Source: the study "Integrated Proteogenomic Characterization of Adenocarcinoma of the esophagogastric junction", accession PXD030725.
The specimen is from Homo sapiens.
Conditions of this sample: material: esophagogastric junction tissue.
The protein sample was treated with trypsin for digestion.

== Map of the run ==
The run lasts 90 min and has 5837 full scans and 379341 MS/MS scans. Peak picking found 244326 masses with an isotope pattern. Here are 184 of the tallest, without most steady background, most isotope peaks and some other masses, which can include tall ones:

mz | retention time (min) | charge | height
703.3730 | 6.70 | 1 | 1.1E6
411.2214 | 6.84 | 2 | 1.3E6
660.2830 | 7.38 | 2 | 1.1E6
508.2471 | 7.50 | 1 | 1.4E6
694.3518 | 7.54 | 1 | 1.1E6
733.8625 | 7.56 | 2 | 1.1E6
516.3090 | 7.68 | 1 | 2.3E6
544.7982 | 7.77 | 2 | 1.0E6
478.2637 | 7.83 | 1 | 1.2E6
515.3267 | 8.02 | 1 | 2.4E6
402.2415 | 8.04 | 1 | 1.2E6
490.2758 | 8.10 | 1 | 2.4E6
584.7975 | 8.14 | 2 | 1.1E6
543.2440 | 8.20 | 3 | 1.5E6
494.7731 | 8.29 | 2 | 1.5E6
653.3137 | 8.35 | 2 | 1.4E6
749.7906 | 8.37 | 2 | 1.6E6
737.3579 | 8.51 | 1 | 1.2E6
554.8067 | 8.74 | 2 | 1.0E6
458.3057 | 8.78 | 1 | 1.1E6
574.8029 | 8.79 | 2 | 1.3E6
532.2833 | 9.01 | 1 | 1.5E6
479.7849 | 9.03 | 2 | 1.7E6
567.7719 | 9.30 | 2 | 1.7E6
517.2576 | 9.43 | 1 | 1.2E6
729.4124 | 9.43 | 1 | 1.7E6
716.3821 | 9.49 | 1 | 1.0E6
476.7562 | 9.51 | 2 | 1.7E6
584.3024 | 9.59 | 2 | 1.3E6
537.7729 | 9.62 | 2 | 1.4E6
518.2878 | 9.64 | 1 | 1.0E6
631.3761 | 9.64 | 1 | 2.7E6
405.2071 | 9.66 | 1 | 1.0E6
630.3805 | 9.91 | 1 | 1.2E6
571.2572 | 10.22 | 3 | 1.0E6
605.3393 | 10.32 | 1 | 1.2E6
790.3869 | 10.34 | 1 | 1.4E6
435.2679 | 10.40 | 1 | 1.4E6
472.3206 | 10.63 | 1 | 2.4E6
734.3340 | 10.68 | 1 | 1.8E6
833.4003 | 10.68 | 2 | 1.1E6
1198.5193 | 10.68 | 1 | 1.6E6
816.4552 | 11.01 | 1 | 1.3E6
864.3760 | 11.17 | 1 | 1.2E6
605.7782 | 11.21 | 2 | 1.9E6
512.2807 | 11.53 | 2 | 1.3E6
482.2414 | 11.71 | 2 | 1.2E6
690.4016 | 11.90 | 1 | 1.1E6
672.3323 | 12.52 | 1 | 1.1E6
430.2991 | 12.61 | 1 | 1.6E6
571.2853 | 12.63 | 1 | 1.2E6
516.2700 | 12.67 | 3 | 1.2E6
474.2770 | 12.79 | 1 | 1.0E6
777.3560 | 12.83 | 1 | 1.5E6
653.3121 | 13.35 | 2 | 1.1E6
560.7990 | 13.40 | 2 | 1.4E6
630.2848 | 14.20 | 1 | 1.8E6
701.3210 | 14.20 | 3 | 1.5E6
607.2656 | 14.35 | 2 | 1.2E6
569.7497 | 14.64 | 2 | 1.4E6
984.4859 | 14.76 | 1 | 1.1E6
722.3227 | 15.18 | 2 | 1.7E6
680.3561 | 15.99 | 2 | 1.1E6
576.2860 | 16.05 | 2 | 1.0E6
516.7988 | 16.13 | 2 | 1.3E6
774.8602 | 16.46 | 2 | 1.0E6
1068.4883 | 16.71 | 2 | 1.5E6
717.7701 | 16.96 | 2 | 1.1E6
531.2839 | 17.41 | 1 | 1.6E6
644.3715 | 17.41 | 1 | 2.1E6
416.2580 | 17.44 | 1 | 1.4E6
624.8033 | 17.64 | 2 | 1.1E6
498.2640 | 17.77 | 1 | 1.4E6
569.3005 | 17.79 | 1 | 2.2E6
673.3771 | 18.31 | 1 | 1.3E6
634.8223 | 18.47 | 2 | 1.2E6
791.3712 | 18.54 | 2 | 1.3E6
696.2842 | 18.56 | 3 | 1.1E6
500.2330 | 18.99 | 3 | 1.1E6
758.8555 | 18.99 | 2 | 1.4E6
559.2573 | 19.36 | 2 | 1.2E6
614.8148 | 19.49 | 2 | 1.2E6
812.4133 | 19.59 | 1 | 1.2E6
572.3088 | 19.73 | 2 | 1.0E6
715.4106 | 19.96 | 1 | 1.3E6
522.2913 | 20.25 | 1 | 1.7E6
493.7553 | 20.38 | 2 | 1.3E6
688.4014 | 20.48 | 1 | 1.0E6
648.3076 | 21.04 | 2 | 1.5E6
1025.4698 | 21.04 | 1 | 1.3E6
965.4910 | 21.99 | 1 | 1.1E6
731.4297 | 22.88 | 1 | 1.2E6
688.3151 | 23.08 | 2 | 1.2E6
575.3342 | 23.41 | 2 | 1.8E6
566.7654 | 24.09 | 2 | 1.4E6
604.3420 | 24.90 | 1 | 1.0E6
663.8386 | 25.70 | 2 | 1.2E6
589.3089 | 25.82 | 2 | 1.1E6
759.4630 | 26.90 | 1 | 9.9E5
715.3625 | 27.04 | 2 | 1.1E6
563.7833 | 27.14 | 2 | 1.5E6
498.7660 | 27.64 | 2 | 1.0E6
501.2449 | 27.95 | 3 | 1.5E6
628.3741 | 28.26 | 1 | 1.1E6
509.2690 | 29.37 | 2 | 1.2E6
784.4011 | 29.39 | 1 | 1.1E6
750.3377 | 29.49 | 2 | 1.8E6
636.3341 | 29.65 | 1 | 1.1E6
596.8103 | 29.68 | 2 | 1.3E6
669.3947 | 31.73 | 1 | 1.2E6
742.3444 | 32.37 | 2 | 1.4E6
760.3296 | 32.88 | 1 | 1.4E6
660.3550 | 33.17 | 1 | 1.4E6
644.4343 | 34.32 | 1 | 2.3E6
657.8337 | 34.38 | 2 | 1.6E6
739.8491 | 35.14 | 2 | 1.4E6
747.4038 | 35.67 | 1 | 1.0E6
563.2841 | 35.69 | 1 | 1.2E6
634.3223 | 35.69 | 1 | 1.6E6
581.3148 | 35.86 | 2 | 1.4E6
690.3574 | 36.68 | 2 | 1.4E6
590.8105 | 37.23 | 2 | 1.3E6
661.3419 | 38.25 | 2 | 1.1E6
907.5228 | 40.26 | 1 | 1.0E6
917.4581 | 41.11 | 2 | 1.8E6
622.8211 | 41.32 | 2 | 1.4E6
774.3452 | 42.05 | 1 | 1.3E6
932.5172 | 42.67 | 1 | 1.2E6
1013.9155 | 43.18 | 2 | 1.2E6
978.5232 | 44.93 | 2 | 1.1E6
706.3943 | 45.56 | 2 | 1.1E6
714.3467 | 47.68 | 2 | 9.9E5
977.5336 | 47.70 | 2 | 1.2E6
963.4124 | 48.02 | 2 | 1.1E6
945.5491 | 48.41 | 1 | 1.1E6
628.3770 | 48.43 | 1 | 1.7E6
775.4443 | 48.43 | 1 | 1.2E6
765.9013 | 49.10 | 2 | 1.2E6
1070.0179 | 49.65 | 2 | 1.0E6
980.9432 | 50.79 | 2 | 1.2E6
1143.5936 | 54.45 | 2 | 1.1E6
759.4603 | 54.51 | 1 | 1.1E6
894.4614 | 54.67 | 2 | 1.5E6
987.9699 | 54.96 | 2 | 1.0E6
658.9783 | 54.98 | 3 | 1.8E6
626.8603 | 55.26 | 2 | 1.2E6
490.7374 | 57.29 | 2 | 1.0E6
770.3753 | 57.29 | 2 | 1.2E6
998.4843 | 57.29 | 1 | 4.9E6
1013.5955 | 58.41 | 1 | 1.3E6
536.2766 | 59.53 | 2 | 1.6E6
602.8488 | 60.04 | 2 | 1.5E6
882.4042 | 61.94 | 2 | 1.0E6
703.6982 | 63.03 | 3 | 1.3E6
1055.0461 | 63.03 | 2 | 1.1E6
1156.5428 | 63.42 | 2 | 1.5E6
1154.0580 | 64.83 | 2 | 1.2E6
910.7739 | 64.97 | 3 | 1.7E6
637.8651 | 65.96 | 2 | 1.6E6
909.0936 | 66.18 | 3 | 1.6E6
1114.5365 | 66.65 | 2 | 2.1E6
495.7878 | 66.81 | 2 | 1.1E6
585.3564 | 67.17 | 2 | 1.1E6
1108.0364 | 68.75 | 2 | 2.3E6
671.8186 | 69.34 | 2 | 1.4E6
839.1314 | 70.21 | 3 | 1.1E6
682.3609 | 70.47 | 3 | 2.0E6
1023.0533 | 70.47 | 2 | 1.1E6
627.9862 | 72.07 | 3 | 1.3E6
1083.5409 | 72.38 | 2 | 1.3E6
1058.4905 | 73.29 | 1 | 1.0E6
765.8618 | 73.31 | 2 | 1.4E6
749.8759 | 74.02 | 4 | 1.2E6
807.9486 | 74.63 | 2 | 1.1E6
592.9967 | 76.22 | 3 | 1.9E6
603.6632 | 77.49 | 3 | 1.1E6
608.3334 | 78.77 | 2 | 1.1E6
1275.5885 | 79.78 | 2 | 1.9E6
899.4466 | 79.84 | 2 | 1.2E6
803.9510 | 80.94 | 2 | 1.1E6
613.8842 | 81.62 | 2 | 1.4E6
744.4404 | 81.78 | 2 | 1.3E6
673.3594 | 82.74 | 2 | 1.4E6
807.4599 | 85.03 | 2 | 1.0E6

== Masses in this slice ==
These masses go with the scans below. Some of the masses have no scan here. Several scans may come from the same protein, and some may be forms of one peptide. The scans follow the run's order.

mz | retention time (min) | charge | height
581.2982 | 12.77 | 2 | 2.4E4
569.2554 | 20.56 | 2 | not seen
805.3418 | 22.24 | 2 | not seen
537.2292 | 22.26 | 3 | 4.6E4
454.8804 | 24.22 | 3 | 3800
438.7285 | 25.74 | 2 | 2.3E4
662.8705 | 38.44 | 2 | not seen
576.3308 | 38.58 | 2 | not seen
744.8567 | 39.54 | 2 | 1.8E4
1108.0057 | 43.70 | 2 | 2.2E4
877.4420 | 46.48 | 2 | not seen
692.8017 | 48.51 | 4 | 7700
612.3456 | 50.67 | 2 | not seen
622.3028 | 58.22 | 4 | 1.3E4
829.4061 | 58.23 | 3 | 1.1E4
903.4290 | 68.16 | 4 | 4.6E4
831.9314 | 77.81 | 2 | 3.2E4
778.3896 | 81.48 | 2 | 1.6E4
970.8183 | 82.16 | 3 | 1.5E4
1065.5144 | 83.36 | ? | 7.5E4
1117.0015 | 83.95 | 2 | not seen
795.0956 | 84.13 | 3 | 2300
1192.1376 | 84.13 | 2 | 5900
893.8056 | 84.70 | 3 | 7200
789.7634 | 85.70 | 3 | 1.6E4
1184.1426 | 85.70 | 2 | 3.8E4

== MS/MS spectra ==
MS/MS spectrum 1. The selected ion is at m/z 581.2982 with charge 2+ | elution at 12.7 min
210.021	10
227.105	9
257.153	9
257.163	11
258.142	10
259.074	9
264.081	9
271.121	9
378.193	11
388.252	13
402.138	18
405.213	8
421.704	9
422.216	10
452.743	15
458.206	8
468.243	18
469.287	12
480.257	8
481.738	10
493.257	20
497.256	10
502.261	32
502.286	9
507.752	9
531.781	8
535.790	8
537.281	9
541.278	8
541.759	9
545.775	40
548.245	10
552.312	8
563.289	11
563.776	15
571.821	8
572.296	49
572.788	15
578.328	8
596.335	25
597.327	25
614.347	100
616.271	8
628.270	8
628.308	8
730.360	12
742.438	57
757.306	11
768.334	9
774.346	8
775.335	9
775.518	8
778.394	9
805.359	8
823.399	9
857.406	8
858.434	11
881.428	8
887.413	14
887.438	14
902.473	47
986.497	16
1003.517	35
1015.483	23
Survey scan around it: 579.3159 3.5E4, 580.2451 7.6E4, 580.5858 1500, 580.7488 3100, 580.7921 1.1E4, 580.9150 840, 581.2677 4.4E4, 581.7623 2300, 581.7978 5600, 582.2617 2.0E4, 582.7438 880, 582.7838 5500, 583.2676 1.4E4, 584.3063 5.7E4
Interpreted peaks:
388.252	y(3) +LQK
614.347	y(5) +PE
742.438	y(6) +K
902.473	y(7) +C[Carbamidomethyl]
1003.517	y(8) +T
502.261	y(8)(2+)
545.775	y(9)(2+) +S
548.245	b(5)
774.346	b(7) +PE
887.413	b(8) +L
1015.483	b(9) +Q
258.142	y(2)-NH3
596.335	y(5)-H2O
597.327	y(5)-NH3
986.497	y(8)-NH3
493.257	y(8)-H2O(2+)
402.138	b(4)-H2O
628.270	b(6)-NH3
757.306	b(7)-NH3
572.296	prec-H2O(2+)
572.788	prec-NH3(2+)
468.243	PELQ internal
Top hit: ASTC[Carbamidomethyl]KPELQK
Estimated confidence: near certain
Lower-ranked matches: nothing close
Source protein: Protein Niban 1 (NIBAN1, Q9BZQ8)

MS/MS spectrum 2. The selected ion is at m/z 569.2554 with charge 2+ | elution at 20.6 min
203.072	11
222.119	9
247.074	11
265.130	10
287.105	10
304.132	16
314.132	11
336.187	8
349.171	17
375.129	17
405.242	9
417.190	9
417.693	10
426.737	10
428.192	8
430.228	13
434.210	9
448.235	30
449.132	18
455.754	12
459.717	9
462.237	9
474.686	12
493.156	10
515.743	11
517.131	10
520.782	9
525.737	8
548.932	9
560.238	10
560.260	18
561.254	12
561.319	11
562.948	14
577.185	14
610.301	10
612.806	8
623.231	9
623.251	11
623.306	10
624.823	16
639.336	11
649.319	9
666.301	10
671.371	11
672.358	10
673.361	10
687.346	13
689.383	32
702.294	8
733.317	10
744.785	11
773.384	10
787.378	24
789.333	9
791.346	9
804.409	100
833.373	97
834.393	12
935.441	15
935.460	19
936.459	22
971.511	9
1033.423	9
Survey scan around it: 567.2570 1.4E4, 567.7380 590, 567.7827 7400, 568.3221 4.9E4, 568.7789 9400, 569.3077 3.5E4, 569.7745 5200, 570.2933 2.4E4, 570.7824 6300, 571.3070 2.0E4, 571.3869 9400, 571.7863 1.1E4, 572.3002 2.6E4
Interpreted peaks:
349.171	y(3) +N[Deamidated]SK
448.235	y(4) +V
561.319	y(5) +I
689.383	y(6) +Q
804.409	y(7) +D
935.441	y(8) +M
525.737	y(9)(2+) +D
449.132	b(4)
577.185	b(5) +Q
789.333	b(7) +IV
430.228	y(4)-H2O
671.371	y(6)-H2O
672.358	y(6)-NH3
336.187	y(6)-H2O(2+)
787.378	y(7)-NH3
459.717	y(8)-NH3(2+)
1033.423	y(9)-NH3
560.260	prec-H2O(2+)
375.129	MDQ internal
Top hit: SDMDQIVN[Deamidated]SK
Estimated confidence: very likely
Lower-ranked matches: nothing close
Source protein: Protein Niban 1 (NIBAN1, Q9BZQ8)

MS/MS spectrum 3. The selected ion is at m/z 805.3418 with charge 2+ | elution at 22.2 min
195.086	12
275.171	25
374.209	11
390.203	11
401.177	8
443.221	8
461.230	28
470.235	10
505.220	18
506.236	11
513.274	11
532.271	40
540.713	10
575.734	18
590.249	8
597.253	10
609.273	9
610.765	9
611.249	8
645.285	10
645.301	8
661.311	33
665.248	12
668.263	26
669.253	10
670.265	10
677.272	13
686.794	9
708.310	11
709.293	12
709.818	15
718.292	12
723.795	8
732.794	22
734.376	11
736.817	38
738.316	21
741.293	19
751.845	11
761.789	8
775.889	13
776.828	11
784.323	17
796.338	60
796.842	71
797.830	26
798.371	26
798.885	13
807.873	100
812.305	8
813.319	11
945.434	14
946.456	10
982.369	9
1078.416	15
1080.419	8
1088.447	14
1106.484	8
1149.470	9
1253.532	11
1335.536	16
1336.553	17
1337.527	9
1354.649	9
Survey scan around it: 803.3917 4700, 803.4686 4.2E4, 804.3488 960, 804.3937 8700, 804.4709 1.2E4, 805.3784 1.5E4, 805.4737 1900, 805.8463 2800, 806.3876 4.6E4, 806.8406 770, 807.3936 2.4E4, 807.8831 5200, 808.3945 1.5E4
Interpreted peaks:
275.171	y(2) +QK
390.203	y(3) +D
461.230	y(4) +A
532.271	y(5) +A
661.311	y(6) +E
798.371	y(7) +H
945.434	y(8) +F
708.310	y(11)(2+) +YFC[Carbamidomethyl]
736.817	y(12)(2+) +G
195.086	b(2) +HG
505.220	b(4) +YF
665.248	b(5) +C[Carbamidomethyl]
812.305	b(6) +F
1078.416	b(8) +HE
1149.470	b(9) +A
1335.536	b(11) +AD
668.263	b(11)(2+)
443.221	y(4)-H2O
1088.447	y(9)-NH3
784.323	a(6)
796.338	prec-H2O(2+)
796.842	prec-NH3(2+)
Top hit: HGYFC[Carbamidomethyl]FHEAADQK
Estimated confidence: near certain
Lower-ranked matches: nothing close
Source protein: Protein Niban 1 (NIBAN1, Q9BZQ8)

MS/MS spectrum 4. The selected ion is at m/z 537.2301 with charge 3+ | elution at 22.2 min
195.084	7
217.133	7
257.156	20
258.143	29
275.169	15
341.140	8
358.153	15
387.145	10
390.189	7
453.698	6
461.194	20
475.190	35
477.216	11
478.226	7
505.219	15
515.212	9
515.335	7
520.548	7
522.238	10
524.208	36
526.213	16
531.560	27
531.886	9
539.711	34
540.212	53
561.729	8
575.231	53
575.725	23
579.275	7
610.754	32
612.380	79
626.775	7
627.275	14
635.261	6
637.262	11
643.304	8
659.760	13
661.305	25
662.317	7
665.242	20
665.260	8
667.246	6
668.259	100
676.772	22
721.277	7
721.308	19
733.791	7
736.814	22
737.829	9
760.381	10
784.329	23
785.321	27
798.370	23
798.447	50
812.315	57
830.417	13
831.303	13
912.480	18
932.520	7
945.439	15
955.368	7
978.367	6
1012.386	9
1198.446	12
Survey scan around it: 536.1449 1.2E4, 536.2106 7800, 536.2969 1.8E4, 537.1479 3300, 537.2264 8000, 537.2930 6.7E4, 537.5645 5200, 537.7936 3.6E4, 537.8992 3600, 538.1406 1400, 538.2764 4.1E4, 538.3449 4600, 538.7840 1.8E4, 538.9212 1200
The same neutral mass as scan 3, at another charge and at about the same time. The peaks in common include scan 3's b(5), b(6), b(11)(2+), y(2), y(6), y(7), y(8) and y(12)(2+).
Interpreted peaks:
275.169	y(2) +QK
661.305	y(6)
798.370	y(7) +H
945.439	y(8) +F
626.775	y(10)(2+) +FC[Carbamidomethyl]
736.814	y(12)(2+) +GY
358.153	b(3) +HGY
505.219	b(4) +F
665.242	b(5) +C[Carbamidomethyl]
812.315	b(6) +F
475.190	b(7)(2+) +H
539.711	b(8)(2+) +E
575.231	b(9)(2+) +A
610.754	b(10)(2+) +A
668.259	b(11)(2+) +D
258.143	y(2)-NH3
643.304	y(6)-H2O
531.560	prec-NH3(3+)
Top hit: HGYFC[Carbamidomethyl]FHEAADQK
Estimated confidence: near certain
Lower-ranked matches: nothing close
Source protein: Protein Niban 1 (NIBAN1, Q9BZQ8)

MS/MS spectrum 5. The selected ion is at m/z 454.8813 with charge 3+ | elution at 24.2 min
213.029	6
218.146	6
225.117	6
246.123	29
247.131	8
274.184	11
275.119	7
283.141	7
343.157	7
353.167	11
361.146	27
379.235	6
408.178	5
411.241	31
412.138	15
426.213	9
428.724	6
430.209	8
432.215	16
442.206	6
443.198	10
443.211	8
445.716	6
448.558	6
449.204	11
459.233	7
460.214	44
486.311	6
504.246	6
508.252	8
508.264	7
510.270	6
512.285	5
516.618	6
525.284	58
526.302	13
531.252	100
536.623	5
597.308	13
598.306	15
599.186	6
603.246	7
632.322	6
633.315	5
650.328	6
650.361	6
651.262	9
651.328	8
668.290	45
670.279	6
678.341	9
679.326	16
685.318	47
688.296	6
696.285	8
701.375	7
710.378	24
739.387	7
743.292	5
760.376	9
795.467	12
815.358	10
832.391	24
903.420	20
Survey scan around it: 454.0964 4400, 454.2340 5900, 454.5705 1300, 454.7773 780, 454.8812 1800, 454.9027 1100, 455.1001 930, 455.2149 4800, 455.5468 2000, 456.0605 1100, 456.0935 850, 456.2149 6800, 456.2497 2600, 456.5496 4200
Interpreted peaks:
274.184	y(2) +VR
411.241	y(3) +H
525.284	y(4) +N
685.318	y(5) +C[Carbamidomethyl]
343.157	y(5)(2+)
832.391	y(6) +F
903.420	y(7) +A
361.146	b(3) +QYS[Dehydrated]
460.214	b(4) +V
531.252	b(5) +A
508.264	y(4)-NH3
668.290	y(5)-NH3
815.358	y(6)-NH3
408.178	y(6)-NH3(2+)
442.206	b(4)-H2O
443.198	b(4)-NH3
449.204	prec-NH3(3+)
412.138	C[Carbamidomethyl]NH internal
Top hit: QYS[Dehydrated]VAFC[Carbamidomethyl]NHVR
Estimated confidence: very likely
Lower-ranked matches: nothing close
Source protein: Protein Niban 1 (NIBAN1, Q9BZQ8)

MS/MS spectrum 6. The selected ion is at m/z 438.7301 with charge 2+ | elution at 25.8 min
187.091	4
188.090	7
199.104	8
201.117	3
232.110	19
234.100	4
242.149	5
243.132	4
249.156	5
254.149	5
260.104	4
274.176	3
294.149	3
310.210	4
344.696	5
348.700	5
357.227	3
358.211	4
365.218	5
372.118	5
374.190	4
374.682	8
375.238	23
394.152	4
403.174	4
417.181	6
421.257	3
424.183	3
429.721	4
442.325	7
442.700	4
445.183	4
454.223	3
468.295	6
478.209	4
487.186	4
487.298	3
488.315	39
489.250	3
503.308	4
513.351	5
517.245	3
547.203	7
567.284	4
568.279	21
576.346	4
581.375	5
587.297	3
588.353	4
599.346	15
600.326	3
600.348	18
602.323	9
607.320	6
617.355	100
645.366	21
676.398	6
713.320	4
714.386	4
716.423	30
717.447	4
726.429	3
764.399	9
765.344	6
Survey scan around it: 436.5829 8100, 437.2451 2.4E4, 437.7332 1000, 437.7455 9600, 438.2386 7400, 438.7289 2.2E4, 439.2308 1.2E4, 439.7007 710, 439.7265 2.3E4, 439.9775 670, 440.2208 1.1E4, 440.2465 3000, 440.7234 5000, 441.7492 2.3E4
Interpreted peaks:
488.315	y(4)
617.355	y(5) +E
716.423	y(6) +V
260.104	b(2) +C[Carbamidomethyl]V
599.346	y(5)-H2O
600.326	y(5)-NH3
232.110	a(2)
429.721	prec-H2O(2+)
243.132	EI internal
Top hit: C[Carbamidomethyl]VEILSR
Estimated confidence: near certain
Lower-ranked matches: nothing close
Source protein: 2-hydroxyacyl-CoA lyase 2 (ILVBL, A1L0T0)

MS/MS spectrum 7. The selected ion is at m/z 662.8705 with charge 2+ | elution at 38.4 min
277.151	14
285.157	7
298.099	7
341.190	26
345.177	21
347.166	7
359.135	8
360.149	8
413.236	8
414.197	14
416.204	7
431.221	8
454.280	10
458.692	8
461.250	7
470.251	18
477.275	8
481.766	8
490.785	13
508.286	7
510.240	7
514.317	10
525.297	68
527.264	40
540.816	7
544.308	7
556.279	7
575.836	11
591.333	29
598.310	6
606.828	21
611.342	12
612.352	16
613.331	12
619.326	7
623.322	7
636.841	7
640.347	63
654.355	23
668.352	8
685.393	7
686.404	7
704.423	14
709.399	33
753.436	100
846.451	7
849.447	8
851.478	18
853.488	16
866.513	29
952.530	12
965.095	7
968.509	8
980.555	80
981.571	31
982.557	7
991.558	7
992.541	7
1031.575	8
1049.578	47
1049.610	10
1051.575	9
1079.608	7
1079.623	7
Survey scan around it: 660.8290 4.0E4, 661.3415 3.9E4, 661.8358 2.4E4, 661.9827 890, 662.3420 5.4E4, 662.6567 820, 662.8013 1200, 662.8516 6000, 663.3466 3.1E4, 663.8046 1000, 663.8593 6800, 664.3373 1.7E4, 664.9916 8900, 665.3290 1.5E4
Interpreted peaks: nothing assigned
Top hit: no reliable match
Seems to contain ions of: IYPTFLHLHGK/2 at m/z 663.37, with y(3) 341.190, y(4) 454.280, y(5) 591.333, y(6) 704.423, y(8) 952.530

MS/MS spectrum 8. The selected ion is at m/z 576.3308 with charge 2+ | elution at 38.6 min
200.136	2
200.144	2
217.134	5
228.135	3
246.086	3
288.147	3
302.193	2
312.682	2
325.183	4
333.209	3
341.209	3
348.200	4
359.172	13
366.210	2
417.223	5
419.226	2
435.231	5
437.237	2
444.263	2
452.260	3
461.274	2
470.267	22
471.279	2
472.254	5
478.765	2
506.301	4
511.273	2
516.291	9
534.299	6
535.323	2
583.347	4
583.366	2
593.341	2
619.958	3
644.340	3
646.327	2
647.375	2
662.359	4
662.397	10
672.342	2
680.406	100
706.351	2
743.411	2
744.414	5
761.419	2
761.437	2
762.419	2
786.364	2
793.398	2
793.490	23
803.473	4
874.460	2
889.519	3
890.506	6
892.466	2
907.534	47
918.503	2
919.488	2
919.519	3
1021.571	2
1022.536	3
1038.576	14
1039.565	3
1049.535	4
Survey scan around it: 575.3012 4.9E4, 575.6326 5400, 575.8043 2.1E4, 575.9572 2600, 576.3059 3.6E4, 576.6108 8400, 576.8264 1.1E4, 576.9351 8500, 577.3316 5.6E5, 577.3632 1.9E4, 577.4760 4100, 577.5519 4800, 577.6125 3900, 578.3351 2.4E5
Interpreted peaks:
333.209	y(3) +SVK
470.267	y(4) +H
583.347	y(5) +L
680.406	y(6) +P
793.490	y(7) +L
907.534	y(8) +N
1038.576	y(9) +M
359.172	b(3) +LMN
472.254	b(4) +L
452.260	y(4)-H2O
662.397	y(6)-H2O
889.519	y(8)-H2O
890.506	y(8)-NH3
511.273	y(9)-NH3(2+)
217.134	a(2)
444.263	a(4)
325.183	NLP internal
348.200	PLH internal
435.231	PLHS internal
534.299	PLHSV internal
Top hit: LMNLPLHSVK
Estimated confidence: near certain
Lower-ranked matches: nothing close
Source protein: Protein Niban 1 (NIBAN1, Q9BZQ8)

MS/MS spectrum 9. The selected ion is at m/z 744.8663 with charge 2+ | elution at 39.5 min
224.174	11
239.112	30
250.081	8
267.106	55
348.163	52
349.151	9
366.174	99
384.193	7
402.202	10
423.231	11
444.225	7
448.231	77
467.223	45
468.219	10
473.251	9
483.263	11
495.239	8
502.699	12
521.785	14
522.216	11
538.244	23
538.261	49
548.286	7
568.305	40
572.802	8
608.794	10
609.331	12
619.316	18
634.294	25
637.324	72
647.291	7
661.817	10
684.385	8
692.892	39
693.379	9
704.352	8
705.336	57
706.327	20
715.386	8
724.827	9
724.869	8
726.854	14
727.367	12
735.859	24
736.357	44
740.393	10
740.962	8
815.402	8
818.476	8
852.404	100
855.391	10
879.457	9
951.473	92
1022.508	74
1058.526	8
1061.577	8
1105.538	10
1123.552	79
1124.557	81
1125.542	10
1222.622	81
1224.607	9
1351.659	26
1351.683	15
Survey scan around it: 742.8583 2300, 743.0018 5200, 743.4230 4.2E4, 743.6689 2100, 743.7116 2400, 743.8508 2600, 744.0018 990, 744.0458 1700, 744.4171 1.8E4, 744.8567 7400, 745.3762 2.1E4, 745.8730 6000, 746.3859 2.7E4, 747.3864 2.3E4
Interpreted peaks:
448.231	y(4)
634.294	y(6) +AD
705.336	y(7) +A
852.404	y(8) +F
951.473	y(9) +V
1022.508	y(10) +A
1123.552	y(11) +T
1222.622	y(12) +V
1351.659	y(13) +E
267.106	b(2) +HE
366.174	b(3) +V
467.223	b(4) +T
538.261	b(5) +A
637.324	b(6) +V
1105.538	y(11)-H2O
348.163	b(3)-H2O
619.316	b(6)-H2O
239.112	a(2)
609.331	a(6)
735.859	prec-H2O(2+)
736.357	prec-NH3(2+)
1124.557	y(11) isotope
Top hit: HEVTAVFAADAMAR
Estimated confidence: near certain
Lower-ranked matches: nothing close
Source protein: 2-hydroxyacyl-CoA lyase 2 (ILVBL, A1L0T0)

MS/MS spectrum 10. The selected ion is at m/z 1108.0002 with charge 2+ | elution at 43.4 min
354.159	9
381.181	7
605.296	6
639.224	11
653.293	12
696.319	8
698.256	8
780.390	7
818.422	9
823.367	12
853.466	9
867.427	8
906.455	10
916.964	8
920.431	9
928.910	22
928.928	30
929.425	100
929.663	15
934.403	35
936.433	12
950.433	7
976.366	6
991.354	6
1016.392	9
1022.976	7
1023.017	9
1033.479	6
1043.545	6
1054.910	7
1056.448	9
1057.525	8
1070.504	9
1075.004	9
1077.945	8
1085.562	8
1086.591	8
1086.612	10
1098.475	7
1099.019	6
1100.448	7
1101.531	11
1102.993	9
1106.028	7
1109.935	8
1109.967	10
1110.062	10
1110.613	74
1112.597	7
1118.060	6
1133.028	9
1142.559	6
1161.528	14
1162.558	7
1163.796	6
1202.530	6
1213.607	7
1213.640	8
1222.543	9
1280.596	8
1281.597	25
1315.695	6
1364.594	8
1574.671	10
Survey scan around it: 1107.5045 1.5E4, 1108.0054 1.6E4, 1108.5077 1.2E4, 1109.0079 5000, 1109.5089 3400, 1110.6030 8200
Interpreted peaks: nothing assigned
Top hit: none found

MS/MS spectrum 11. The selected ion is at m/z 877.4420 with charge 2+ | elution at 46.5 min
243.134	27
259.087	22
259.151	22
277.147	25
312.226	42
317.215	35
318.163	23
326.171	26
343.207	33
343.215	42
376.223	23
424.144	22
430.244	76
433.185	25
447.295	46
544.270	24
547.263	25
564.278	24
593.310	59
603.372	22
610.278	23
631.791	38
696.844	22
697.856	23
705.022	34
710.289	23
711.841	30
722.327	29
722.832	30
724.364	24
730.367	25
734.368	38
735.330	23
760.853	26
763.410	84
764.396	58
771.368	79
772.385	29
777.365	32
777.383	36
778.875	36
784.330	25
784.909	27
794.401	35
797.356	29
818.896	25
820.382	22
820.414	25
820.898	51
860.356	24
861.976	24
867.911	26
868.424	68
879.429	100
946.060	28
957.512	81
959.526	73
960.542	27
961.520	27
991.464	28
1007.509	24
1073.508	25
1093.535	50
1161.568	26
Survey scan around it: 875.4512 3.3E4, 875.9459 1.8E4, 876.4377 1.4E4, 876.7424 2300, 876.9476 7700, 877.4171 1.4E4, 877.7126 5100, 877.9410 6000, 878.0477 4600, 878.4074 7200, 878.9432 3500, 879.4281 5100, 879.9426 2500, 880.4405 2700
Interpreted peaks:
343.207	y(3) +APR
430.244	y(4) +S
593.310	y(5) +Y
763.410	y(7) +GL
1093.535	y(10) +SDQ
547.263	y(10)(2+)
312.226	b(3) +VVI
991.464	b(9)
1161.568	b(11) +GL
631.791	y(12)-NH3(2+)
818.896	y(15)-H2O(2+)
730.367	b(7)-H2O
868.424	prec-H2O(2+)
376.223	VIY internal
Top hit: VVIYDASDQGLYSAPR
Estimated confidence: toss-up
Lower-ranked matches: nothing close
Source protein: 3-mercaptopyruvate sulfurtransferase (MPST, P25325), if the peptide is right

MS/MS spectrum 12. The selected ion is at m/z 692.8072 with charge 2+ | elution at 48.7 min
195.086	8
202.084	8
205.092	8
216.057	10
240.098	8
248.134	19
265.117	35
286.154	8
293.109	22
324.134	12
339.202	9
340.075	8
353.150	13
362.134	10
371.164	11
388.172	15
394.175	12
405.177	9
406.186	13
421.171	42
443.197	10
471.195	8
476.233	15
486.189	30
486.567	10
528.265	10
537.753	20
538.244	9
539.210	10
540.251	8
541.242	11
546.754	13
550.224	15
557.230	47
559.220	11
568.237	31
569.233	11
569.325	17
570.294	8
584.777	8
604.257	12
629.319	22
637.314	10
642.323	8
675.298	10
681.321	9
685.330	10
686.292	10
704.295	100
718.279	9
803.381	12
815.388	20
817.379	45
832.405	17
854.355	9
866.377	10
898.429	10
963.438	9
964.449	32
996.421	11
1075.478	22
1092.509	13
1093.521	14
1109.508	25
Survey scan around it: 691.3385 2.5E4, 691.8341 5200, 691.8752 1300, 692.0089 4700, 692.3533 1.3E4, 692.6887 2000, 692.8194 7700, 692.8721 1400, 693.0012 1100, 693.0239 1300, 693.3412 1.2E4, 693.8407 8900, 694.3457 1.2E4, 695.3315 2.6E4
Interpreted peaks:
371.164	y(3) +HTN
486.189	y(4) +D
557.230	y(5) +A
704.295	y(6) +F
817.379	y(7) +I
964.449	y(8) +F
1092.509	y(9) +Q
546.754	y(9)(2+)
293.109	b(2) +YE
421.171	b(3) +Q
568.237	b(4) +F
681.321	b(5) +I
353.150	y(3)-H2O
539.210	y(5)-H2O
686.292	y(6)-H2O
1075.478	y(9)-NH3
537.753	y(9)-H2O(2+)
538.244	y(9)-NH3(2+)
550.224	b(4)-H2O
996.421	b(8)-H2O
265.117	a(2)
405.177	EQF internal
471.195	FADH internal
1093.521	y(9) isotope
Top hit: YEQFIFADHTN
Estimated confidence: near certain
Lower-ranked matches: nothing close
Source protein: Protein Niban 1 (NIBAN1, Q9BZQ8)

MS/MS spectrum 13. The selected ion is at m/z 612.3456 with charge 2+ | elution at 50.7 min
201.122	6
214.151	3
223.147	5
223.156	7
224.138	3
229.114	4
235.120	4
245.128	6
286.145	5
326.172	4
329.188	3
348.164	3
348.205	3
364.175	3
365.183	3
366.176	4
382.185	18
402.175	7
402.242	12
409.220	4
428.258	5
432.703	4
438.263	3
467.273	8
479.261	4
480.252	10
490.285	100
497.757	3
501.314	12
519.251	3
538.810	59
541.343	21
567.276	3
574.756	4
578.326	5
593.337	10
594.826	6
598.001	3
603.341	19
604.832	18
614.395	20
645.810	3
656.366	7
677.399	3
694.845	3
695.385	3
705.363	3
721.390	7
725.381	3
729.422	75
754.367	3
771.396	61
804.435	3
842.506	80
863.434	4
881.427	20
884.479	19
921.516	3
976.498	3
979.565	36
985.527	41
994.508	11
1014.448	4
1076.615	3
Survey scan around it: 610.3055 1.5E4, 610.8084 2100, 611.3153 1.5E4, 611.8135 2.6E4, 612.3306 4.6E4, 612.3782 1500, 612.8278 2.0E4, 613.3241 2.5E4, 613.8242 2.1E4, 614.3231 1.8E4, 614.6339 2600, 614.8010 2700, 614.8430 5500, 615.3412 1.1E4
Interpreted peaks:
402.242	y(3) +VQR
501.314	y(4) +V
614.395	y(5) +L
729.422	y(6) +D
842.506	y(7) +I
979.565	y(8) +H
490.285	y(8)(2+)
1076.615	y(9) +P
538.810	y(9)(2+)
245.128	b(2) +FP
382.185	b(3) +H
921.516	b(8)
364.175	b(3)-H2O
705.363	b(6)-H2O
804.435	b(7)-H2O
603.341	prec-H2O(2+)
235.120	PH internal
366.176	HID internal
479.261	HIDL internal
Top hit: FPHIDLVVQR
Estimated confidence: near certain
Lower-ranked matches: nothing close
Source protein: Protein Niban 1 (NIBAN1, Q9BZQ8)
Probable co-eluting peptide: DIIC[Carbamidomethyl]QIAYAR/2 at m/z 611.81, with y(3) 409.220, y(4) 480.252, y(5) 593.337, y(6) 721.390, y(7) 881.427, y(8) 994.508

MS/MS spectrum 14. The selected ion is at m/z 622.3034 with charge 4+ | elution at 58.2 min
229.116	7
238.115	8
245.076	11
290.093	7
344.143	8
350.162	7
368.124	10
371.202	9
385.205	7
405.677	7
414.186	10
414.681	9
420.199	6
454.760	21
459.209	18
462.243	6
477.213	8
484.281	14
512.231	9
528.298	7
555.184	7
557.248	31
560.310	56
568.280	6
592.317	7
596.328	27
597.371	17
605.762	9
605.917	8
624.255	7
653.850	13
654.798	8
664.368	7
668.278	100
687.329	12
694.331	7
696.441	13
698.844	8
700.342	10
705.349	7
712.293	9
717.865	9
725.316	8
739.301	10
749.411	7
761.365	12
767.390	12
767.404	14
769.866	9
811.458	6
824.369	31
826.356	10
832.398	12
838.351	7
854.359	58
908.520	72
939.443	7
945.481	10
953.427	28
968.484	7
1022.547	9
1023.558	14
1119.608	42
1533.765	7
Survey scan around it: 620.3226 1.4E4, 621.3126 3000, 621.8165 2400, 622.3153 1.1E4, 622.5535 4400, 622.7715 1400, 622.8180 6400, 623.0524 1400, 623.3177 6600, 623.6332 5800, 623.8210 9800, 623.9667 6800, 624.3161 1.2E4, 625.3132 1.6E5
Interpreted peaks:
371.202	y(3) +SHK
484.281	y(4) +L
597.371	y(5) +L
696.441	y(6) +V
811.458	y(7) +D
908.520	y(8) +P
454.760	y(8)(2+)
1022.547	y(9) +N
1119.608	y(10) +P
560.310	y(10)(2+)
717.865	y(13)(2+) +EDA
1533.765	y(14) +V
767.404	y(14)(2+)
668.278	b(5)
854.359	b(6) +W
953.427	b(7) +V
477.213	b(7)(2+)
229.116	VE internal
245.076	ED internal
344.143	VED internal
Top hit: IHEC[Carbamidomethyl]QWVVEDAPNPDVLLSHK
Estimated confidence: near certain
Lower-ranked matches: nothing close
Source protein: Protein Niban 1 (NIBAN1, Q9BZQ8)

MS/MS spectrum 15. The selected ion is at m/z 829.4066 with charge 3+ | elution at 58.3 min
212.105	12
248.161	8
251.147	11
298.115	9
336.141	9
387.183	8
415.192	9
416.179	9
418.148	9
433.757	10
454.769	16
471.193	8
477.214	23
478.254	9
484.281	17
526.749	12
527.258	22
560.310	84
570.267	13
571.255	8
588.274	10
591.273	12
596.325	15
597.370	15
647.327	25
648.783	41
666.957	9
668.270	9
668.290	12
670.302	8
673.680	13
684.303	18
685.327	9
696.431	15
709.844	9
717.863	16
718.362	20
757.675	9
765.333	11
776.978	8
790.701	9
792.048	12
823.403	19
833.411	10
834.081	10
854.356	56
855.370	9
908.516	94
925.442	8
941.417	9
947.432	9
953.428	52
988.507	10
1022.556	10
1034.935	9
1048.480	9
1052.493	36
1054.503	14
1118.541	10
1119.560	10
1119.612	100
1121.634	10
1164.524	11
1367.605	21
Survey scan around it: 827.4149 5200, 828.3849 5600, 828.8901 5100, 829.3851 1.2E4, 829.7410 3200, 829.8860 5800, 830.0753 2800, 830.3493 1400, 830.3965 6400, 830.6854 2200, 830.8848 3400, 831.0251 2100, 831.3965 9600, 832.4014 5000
The same neutral mass as scan 14, at another charge and at about the same time. Shared peaks include that scan's y(5), y(6), y(8), y(8)(2+), y(9), y(10), y(10)(2+) and y(13)(2+).
Interpreted peaks:
484.281	y(4)
597.370	y(5) +L
696.431	y(6) +V
908.516	y(8) +PD
454.769	y(8)(2+)
1022.556	y(9) +N
1119.612	y(10) +P
560.310	y(10)(2+)
717.863	y(13)(2+) +EDA
1118.541	y(19)(2+)
251.147	b(2) +IH
668.290	b(5) +EC[Carbamidomethyl]Q
854.356	b(6) +W
953.428	b(7) +V
477.214	b(7)(2+)
1052.493	b(8) +V
526.749	b(8)(2+)
591.273	b(9)(2+) +E
648.783	b(10)(2+) +D
1367.605	b(11) +A
684.303	b(11)(2+)
1164.524	b(9)-NH3
823.403	prec-H2O(3+)
718.362	y(13)(2+) isotope
Top hit: IHEC[Carbamidomethyl]QWVVEDAPNPDVLLSHK
Estimated confidence: near certain
Lower-ranked matches: nothing close
Source protein: Protein Niban 1 (NIBAN1, Q9BZQ8)

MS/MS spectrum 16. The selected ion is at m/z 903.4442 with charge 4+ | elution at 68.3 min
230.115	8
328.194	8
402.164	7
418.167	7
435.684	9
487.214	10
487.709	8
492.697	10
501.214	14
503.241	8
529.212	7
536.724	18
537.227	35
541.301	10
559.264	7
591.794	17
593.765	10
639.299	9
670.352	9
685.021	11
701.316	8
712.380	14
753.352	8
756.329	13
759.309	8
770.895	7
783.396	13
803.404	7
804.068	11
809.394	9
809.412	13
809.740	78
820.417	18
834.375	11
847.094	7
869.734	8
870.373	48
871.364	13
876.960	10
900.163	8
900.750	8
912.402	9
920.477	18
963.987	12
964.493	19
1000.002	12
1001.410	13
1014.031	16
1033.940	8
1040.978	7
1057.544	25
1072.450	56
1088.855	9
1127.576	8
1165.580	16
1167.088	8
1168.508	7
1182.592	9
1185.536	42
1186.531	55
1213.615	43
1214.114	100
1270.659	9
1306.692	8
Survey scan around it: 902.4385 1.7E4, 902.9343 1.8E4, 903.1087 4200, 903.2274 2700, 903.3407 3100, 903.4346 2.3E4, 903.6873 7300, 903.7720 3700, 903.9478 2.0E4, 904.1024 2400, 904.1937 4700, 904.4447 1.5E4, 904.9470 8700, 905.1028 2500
Interpreted peaks:
1182.592	y(12)
591.794	y(12)(2+)
712.380	y(14)(2+) +LK
820.417	y(16)(2+) +TD
876.960	y(17)(2+) +L
920.477	y(18)(2+) +S
963.987	y(19)(2+) +S
1213.615	y(24)(2+)
809.412	y(24)(3+)
847.094	y(25)(3+) +L
756.329	b(6)
870.373	b(7) +N
435.684	b(7)(2+)
1001.410	b(8) +M
501.214	b(8)(2+)
1072.450	b(9) +A
536.724	b(9)(2+)
1185.536	b(10) +L
1165.580	y(12)-NH3
492.697	b(8)-NH3(2+)
1168.508	b(10)-NH3
834.375	b(15)-NH3(2+)
964.493	y(19)(2+) isotope
1186.531	b(10) isotope
1214.114	y(24)(2+) isotope
Top hit: HNLFEDNMALPSESVSSLTDLKPPTGSNQASPAR
Estimated confidence: very likely
Lower-ranked matches: nothing close
Source protein: Protein Niban 1 (NIBAN1, Q9BZQ8)

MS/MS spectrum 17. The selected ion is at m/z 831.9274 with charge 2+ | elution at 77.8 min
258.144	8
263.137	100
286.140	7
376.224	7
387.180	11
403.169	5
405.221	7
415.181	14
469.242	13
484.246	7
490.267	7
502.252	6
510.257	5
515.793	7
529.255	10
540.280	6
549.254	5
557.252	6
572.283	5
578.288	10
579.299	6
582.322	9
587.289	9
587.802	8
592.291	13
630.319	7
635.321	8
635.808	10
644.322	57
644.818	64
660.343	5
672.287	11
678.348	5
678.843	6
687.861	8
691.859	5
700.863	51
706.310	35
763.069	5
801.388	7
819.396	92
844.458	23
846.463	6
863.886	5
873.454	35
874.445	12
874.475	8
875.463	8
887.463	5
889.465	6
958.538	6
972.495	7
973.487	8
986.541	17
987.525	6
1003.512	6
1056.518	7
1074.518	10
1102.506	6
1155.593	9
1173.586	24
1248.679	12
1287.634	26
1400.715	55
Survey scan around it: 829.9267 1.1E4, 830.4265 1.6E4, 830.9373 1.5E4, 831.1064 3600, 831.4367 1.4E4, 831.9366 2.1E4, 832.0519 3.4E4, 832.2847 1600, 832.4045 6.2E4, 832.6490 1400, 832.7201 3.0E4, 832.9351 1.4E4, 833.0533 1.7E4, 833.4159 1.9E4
Interpreted peaks:
263.137	y(2) +PF
376.224	y(3) +I
490.267	y(4) +N
844.458	y(8)
1248.679	y(12)
286.140	b(3) +DGI
415.181	b(4) +E
706.310	b(7) +PGH
819.396	b(8) +I
973.487	b(10) +PG
1074.518	b(11) +T
1173.586	b(12) +V
587.289	b(12)(2+)
1287.634	b(13) +N
644.322	b(13)(2+)
1400.715	b(14) +I
700.863	b(14)(2+)
801.388	b(8)-H2O
1056.518	b(11)-H2O
1155.593	b(12)-H2O
578.288	b(12)-H2O(2+)
635.321	b(13)-H2O(2+)
635.808	b(13)-NH3(2+)
691.859	b(14)-H2O(2+)
258.144	a(3)
405.221	PGHI internal
469.242	PGTVN internal
582.322	PGTVNI internal
644.818	b(13)(2+) isotope
Top hit: DGIEPGHIPGTVNIPF
Estimated confidence: near certain
Lower-ranked matches: nothing close
Source protein: 3-mercaptopyruvate sulfurtransferase (MPST, P25325)

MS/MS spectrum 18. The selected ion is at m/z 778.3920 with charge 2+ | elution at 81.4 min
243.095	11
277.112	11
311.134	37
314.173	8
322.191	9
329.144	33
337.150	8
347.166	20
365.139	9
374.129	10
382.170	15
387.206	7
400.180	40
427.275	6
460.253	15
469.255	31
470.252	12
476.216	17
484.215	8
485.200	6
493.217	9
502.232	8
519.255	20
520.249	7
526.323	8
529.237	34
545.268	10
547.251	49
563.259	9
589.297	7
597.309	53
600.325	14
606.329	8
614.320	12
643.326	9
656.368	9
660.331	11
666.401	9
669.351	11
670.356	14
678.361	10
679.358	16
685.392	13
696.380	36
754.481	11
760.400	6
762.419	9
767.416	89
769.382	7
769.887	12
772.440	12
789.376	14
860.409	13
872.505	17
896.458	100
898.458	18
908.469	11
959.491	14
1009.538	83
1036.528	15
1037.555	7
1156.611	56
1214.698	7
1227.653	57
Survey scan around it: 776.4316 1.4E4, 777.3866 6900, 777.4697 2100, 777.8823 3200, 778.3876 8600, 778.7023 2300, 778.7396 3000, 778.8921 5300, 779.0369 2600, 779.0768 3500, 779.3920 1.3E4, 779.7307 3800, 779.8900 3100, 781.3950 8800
Interpreted peaks:
322.191	y(2) +FR
469.255	y(3) +F
597.309	y(4) +Q
696.380	y(5) +V
767.416	y(6) +A
896.458	y(7) +E
1009.538	y(8) +L
1156.611	y(9) +F
1227.653	y(10) +A
614.320	y(10)(2+)
678.361	y(11)(2+) +Q
329.144	b(3) +EAQ
400.180	b(4) +A
547.251	b(5) +F
660.331	b(6) +L
789.376	b(7) +E
860.409	b(8) +A
959.491	b(9) +V
679.358	y(5)-NH3
669.351	y(11)-H2O(2+)
311.134	b(3)-H2O
382.170	b(4)-H2O
529.237	b(5)-H2O
519.255	a(5)
769.382	prec-H2O(2+)
769.887	prec-NH3(2+)
460.253	QAFL internal
Top hit: EAQAFLEAVQFFR
Estimated confidence: near certain
Lower-ranked matches: nothing close
Source protein: Protein Niban 1 (NIBAN1, Q9BZQ8)

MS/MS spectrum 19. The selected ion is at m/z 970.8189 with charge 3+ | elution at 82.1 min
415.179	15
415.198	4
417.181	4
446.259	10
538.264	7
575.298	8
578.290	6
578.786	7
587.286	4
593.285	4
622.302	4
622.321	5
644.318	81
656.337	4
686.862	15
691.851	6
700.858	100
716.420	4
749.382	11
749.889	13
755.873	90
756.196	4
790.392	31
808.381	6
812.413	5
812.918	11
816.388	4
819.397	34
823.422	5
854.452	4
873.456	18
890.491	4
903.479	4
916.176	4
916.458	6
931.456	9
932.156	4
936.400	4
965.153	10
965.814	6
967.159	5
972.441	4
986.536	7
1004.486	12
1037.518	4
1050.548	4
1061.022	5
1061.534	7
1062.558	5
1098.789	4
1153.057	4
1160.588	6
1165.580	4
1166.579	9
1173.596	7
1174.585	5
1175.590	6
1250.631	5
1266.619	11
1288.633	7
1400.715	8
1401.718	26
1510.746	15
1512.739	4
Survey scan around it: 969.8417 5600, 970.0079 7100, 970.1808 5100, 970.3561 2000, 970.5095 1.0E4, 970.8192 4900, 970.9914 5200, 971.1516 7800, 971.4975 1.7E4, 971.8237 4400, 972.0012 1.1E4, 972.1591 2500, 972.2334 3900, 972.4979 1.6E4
Relative to scan 17, the neutral mass is about 1247.59 Da heavier. Shared peaks include that scan's b(4), b(8), b(12), b(13)(2+), b(14) and b(14)(2+). Shifted by that mass: scan 17's y(2) to 1510.746 (y(13) here).
Interpreted peaks:
446.259	y(4)
575.298	y(5) +E
790.392	y(7) +SQ
903.479	y(8) +L
1050.548	y(9) +F
1165.580	y(10) +D
1266.619	y(11) +T
1510.746	y(13) +PF
755.873	y(13)(2+)
812.413	y(14)(2+) +I
415.179	b(4)
819.397	b(8)
916.458	b(9) +P
1173.596	b(12) +GTV
644.318	b(13)(2+) +N
1400.715	b(14) +I
700.858	b(14)(2+)
749.382	b(15)(2+) +P
873.456	b(17)(2+) +FT
1004.486	b(19)(2+) +DF
1061.022	b(20)(2+) +L
1037.518	y(19)-H2O(2+)
578.290	b(12)-H2O(2+)
691.851	b(14)-H2O(2+)
965.153	prec-NH3(3+)
749.889	b(15)(2+) isotope
Top hit: DGIEPGHIPGTVNIPFTDFLSQEGLEK
Estimated confidence: near certain
Lower-ranked matches: nothing close
Source protein: 3-mercaptopyruvate sulfurtransferase (MPST, P25325)

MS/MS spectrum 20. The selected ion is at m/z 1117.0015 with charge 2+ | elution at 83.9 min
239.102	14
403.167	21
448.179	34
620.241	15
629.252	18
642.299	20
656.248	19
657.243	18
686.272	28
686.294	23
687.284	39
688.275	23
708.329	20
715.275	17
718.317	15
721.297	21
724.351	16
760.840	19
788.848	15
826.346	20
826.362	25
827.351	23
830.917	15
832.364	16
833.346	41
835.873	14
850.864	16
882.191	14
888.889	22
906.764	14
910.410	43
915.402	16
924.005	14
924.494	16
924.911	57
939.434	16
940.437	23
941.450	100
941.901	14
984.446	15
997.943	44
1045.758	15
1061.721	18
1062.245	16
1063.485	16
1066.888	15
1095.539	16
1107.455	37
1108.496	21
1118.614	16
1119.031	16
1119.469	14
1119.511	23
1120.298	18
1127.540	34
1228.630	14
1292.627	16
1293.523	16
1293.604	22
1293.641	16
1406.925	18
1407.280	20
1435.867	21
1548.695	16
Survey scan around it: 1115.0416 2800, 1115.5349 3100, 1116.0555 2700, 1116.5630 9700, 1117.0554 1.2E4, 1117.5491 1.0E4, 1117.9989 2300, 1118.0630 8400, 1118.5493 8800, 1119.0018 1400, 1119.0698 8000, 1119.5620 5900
Interpreted peaks:
239.102	y(2) +GY
629.252	y(6)
686.272	y(7) +G
833.346	y(8) +F
642.299	b(5)
941.450	b(8) +AEV
1127.540	b(9) +W
888.889	b(15)(2+)
997.943	b(17)(2+) +AF
915.402	b(16)-H2O(2+)
1108.496	prec-NH3(2+)
Top hit: LC[Carbamidomethyl]RPDAEVWC[Carbamidomethyl]LFGDGAFGY
Estimated confidence: very likely
Lower-ranked matches: nothing close
Source protein: 2-hydroxyacyl-CoA lyase 2 (ILVBL, A1L0T0)

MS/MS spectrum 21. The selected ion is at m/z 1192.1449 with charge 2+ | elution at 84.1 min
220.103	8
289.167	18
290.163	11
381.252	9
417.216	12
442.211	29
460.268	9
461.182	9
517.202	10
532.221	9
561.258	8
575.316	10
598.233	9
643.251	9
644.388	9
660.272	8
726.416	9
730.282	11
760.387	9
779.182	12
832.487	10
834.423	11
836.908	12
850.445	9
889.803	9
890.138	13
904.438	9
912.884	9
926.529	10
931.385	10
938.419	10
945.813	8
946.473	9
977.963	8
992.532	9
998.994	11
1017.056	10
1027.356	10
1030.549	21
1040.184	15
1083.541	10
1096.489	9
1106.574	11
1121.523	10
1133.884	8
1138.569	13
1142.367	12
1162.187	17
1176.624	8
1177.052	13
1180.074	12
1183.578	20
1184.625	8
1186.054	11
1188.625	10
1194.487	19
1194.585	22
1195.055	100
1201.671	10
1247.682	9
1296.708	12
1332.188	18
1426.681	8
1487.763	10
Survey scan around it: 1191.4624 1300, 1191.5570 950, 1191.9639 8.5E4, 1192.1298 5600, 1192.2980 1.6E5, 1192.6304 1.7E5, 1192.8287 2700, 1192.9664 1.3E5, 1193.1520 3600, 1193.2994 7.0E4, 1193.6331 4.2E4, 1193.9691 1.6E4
Interpreted peaks:
289.167	y(2) +NR
417.216	y(3) +Q
1030.549	y(10)
926.529	y(18)(2+)
461.182	b(4)
532.221	b(5) +A
660.272	b(6) +Q
1296.708	b(12)
726.416	y(6)-H2O
643.251	b(6)-NH3
730.282	b(7)-NH3
Top hit: NAQM[Oxidation]AQSPILLLGGAASTLLQNR
Estimated confidence: very likely
Lower-ranked matches: nothing close
Source protein: 2-hydroxyacyl-CoA lyase 2 (ILVBL, A1L0T0)

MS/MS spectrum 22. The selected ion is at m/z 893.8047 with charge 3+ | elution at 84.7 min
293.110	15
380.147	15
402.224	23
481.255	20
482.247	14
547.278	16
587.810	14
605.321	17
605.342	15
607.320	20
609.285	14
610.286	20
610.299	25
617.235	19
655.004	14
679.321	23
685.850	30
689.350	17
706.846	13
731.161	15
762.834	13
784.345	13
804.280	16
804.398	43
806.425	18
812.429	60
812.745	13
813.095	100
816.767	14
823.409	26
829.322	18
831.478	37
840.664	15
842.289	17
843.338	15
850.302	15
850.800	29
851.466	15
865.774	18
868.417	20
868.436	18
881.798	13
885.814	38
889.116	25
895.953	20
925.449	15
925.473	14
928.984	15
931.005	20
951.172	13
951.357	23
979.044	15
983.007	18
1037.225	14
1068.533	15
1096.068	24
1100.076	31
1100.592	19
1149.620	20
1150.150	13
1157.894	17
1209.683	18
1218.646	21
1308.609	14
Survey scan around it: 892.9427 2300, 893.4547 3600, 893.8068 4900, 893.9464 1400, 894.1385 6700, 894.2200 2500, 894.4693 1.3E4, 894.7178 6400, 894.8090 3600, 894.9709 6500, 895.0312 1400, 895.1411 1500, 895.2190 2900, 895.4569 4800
Interpreted peaks:
605.321	y(5)
831.478	y(7) +LL
1209.683	y(10) +HQI
605.342	y(10)(2+)
1100.076	y(18)(2+)
1149.620	y(19)(2+) +V
812.429	y(20)(3+) +H
481.255	b(4)
610.299	b(5) +E
823.409	b(7) +NV
679.321	b(11)(2+)
804.398	b(13)(2+) +LH
868.436	b(14)(2+) +Q
Top hit: MIHVENVYEEILHQILLDETLK
Estimated confidence: very likely
Lower-ranked matches: nothing close
Source protein: Protein Niban 1 (NIBAN1, Q9BZQ8)

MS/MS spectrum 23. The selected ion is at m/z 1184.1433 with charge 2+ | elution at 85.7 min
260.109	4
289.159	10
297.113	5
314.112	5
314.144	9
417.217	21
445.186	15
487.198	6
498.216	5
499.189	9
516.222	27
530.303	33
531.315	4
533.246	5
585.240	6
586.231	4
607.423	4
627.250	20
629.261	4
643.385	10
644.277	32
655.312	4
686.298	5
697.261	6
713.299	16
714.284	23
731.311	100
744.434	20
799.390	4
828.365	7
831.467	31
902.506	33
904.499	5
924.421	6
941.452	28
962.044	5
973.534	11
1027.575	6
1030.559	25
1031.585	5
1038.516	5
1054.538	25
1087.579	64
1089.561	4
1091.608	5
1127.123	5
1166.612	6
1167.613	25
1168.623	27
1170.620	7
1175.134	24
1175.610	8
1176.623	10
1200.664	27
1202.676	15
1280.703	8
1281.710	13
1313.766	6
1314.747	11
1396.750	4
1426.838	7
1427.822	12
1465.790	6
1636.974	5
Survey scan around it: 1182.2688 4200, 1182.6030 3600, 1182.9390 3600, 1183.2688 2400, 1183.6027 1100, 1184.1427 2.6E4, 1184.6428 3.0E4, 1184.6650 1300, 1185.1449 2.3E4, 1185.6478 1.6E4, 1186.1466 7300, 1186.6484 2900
Compared with scan 21, this peptide measures about 16.00 Da lighter. The peaks in common include that scan's y(2), y(3) and y(10). Shifted by that mass: that scan's b(4) to 445.186, b(5) to 516.222, b(6) to 644.277, b(12) to 1280.703.
Interpreted peaks:
289.159	y(2) +NR
417.217	y(3) +Q
530.303	y(4) +L
643.385	y(5) +L
744.434	y(6) +T
831.467	y(7) +S
902.506	y(8) +A
973.534	y(9) +A
1030.559	y(10) +G
1087.579	y(11) +G
1200.664	y(12) +L
1313.766	y(13) +L
1426.838	y(14) +L
1636.974	y(16) +PI
962.044	y(19)(2+) +AQS
1027.575	y(20)(2+) +M
1091.608	y(21)(2+) +Q
1127.123	y(22)(2+) +A
314.144	b(3) +NAQ
445.186	b(4) +M
516.222	b(5) +A
644.277	b(6) +Q
731.311	b(7) +S
828.365	b(8) +P
941.452	b(9) +I
1054.538	b(10) +L
1167.613	b(11) +L
1280.703	b(12) +L
1465.790	b(15) +GGA
498.216	b(5)-H2O
499.189	b(5)-NH3
627.250	b(6)-NH3
713.299	b(7)-H2O
714.284	b(7)-NH3
924.421	b(9)-NH3
1175.134	prec-H2O(2+)
1175.610	prec-NH3(2+)
1168.623	b(11) isotope
1281.710	b(12) isotope
Top hit: NAQMAQSPILLLGGAASTLLQNR
Estimated confidence: near certain
Lower-ranked matches: nothing close
Source protein: 2-hydroxyacyl-CoA lyase 2 (ILVBL, A1L0T0)

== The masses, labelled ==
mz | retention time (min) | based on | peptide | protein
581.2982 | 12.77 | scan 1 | ASTC[Carbamidomethyl]KPELQK | NIBAN1
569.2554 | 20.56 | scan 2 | SDMDQIVN[Deamidated]SK | NIBAN1
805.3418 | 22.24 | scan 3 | HGYFC[Carbamidomethyl]FHEAADQK | NIBAN1
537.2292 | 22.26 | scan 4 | HGYFC[Carbamidomethyl]FHEAADQK | NIBAN1
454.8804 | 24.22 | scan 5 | QYS[Dehydrated]VAFC[Carbamidomethyl]NHVR | NIBAN1
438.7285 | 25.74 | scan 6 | C[Carbamidomethyl]VEILSR | ILVBL
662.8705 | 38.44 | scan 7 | unlabelled | -
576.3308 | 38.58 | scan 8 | LMNLPLHSVK | NIBAN1
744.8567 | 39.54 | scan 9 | HEVTAVFAADAMAR | ILVBL
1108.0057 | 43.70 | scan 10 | unlabelled | -
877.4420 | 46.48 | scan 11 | VVIYDASDQGLYSAPR (uncertain) | MPST, if the peptide is right
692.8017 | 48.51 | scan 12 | YEQFIFADHTN | NIBAN1
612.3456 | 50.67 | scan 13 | FPHIDLVVQR | NIBAN1
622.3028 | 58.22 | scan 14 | IHEC[Carbamidomethyl]QWVVEDAPNPDVLLSHK | NIBAN1
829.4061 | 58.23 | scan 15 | IHEC[Carbamidomethyl]QWVVEDAPNPDVLLSHK | NIBAN1
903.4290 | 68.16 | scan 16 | HNLFEDNMALPSESVSSLTDLKPPTGSNQASPAR | NIBAN1
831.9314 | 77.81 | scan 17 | DGIEPGHIPGTVNIPF | MPST
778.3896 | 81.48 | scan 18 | EAQAFLEAVQFFR | NIBAN1
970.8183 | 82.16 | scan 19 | DGIEPGHIPGTVNIPFTDFLSQEGLEK | MPST
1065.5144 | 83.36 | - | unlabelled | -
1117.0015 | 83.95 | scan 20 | LC[Carbamidomethyl]RPDAEVWC[Carbamidomethyl]LFGDGAFGY | ILVBL
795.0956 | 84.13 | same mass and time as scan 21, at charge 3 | NAQM[Oxidation]AQSPILLLGGAASTLLQNR | ILVBL
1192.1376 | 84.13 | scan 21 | NAQM[Oxidation]AQSPILLLGGAASTLLQNR | ILVBL
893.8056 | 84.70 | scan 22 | MIHVENVYEEILHQILLDETLK | NIBAN1
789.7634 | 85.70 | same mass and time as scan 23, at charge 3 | NAQMAQSPILLLGGAASTLLQNR | ILVBL
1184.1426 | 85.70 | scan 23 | NAQMAQSPILLLGGAASTLLQNR | ILVBL

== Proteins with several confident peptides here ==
- Scans 1, 2, 3, 4, 5, 8, 12, 13, 14, 15, 16, 18 and 22: 11 peptides of Protein Niban 1 (NIBAN1, Q9BZQ8). These scans cover residues 35-45, 173-185, 209-221, 311-320, 396-405, 429-438, 513-555, 566-599 and 888-908 of its 928 residues.
- Scans 6, 9, 20, 21 and 23: 4 peptides of 2-hydroxyacyl-CoA lyase 2 (ILVBL, A1L0T0). These scans cover residues 97-110, 135-157, 276-282 and 508-526 of its 632 residues.
- Scans 17 and 19: 2 peptides of 3-mercaptopyruvate sulfurtransferase (MPST, P25325). These scans cover residues 198-224 of its 297 residues. Scan 11 may belong here too.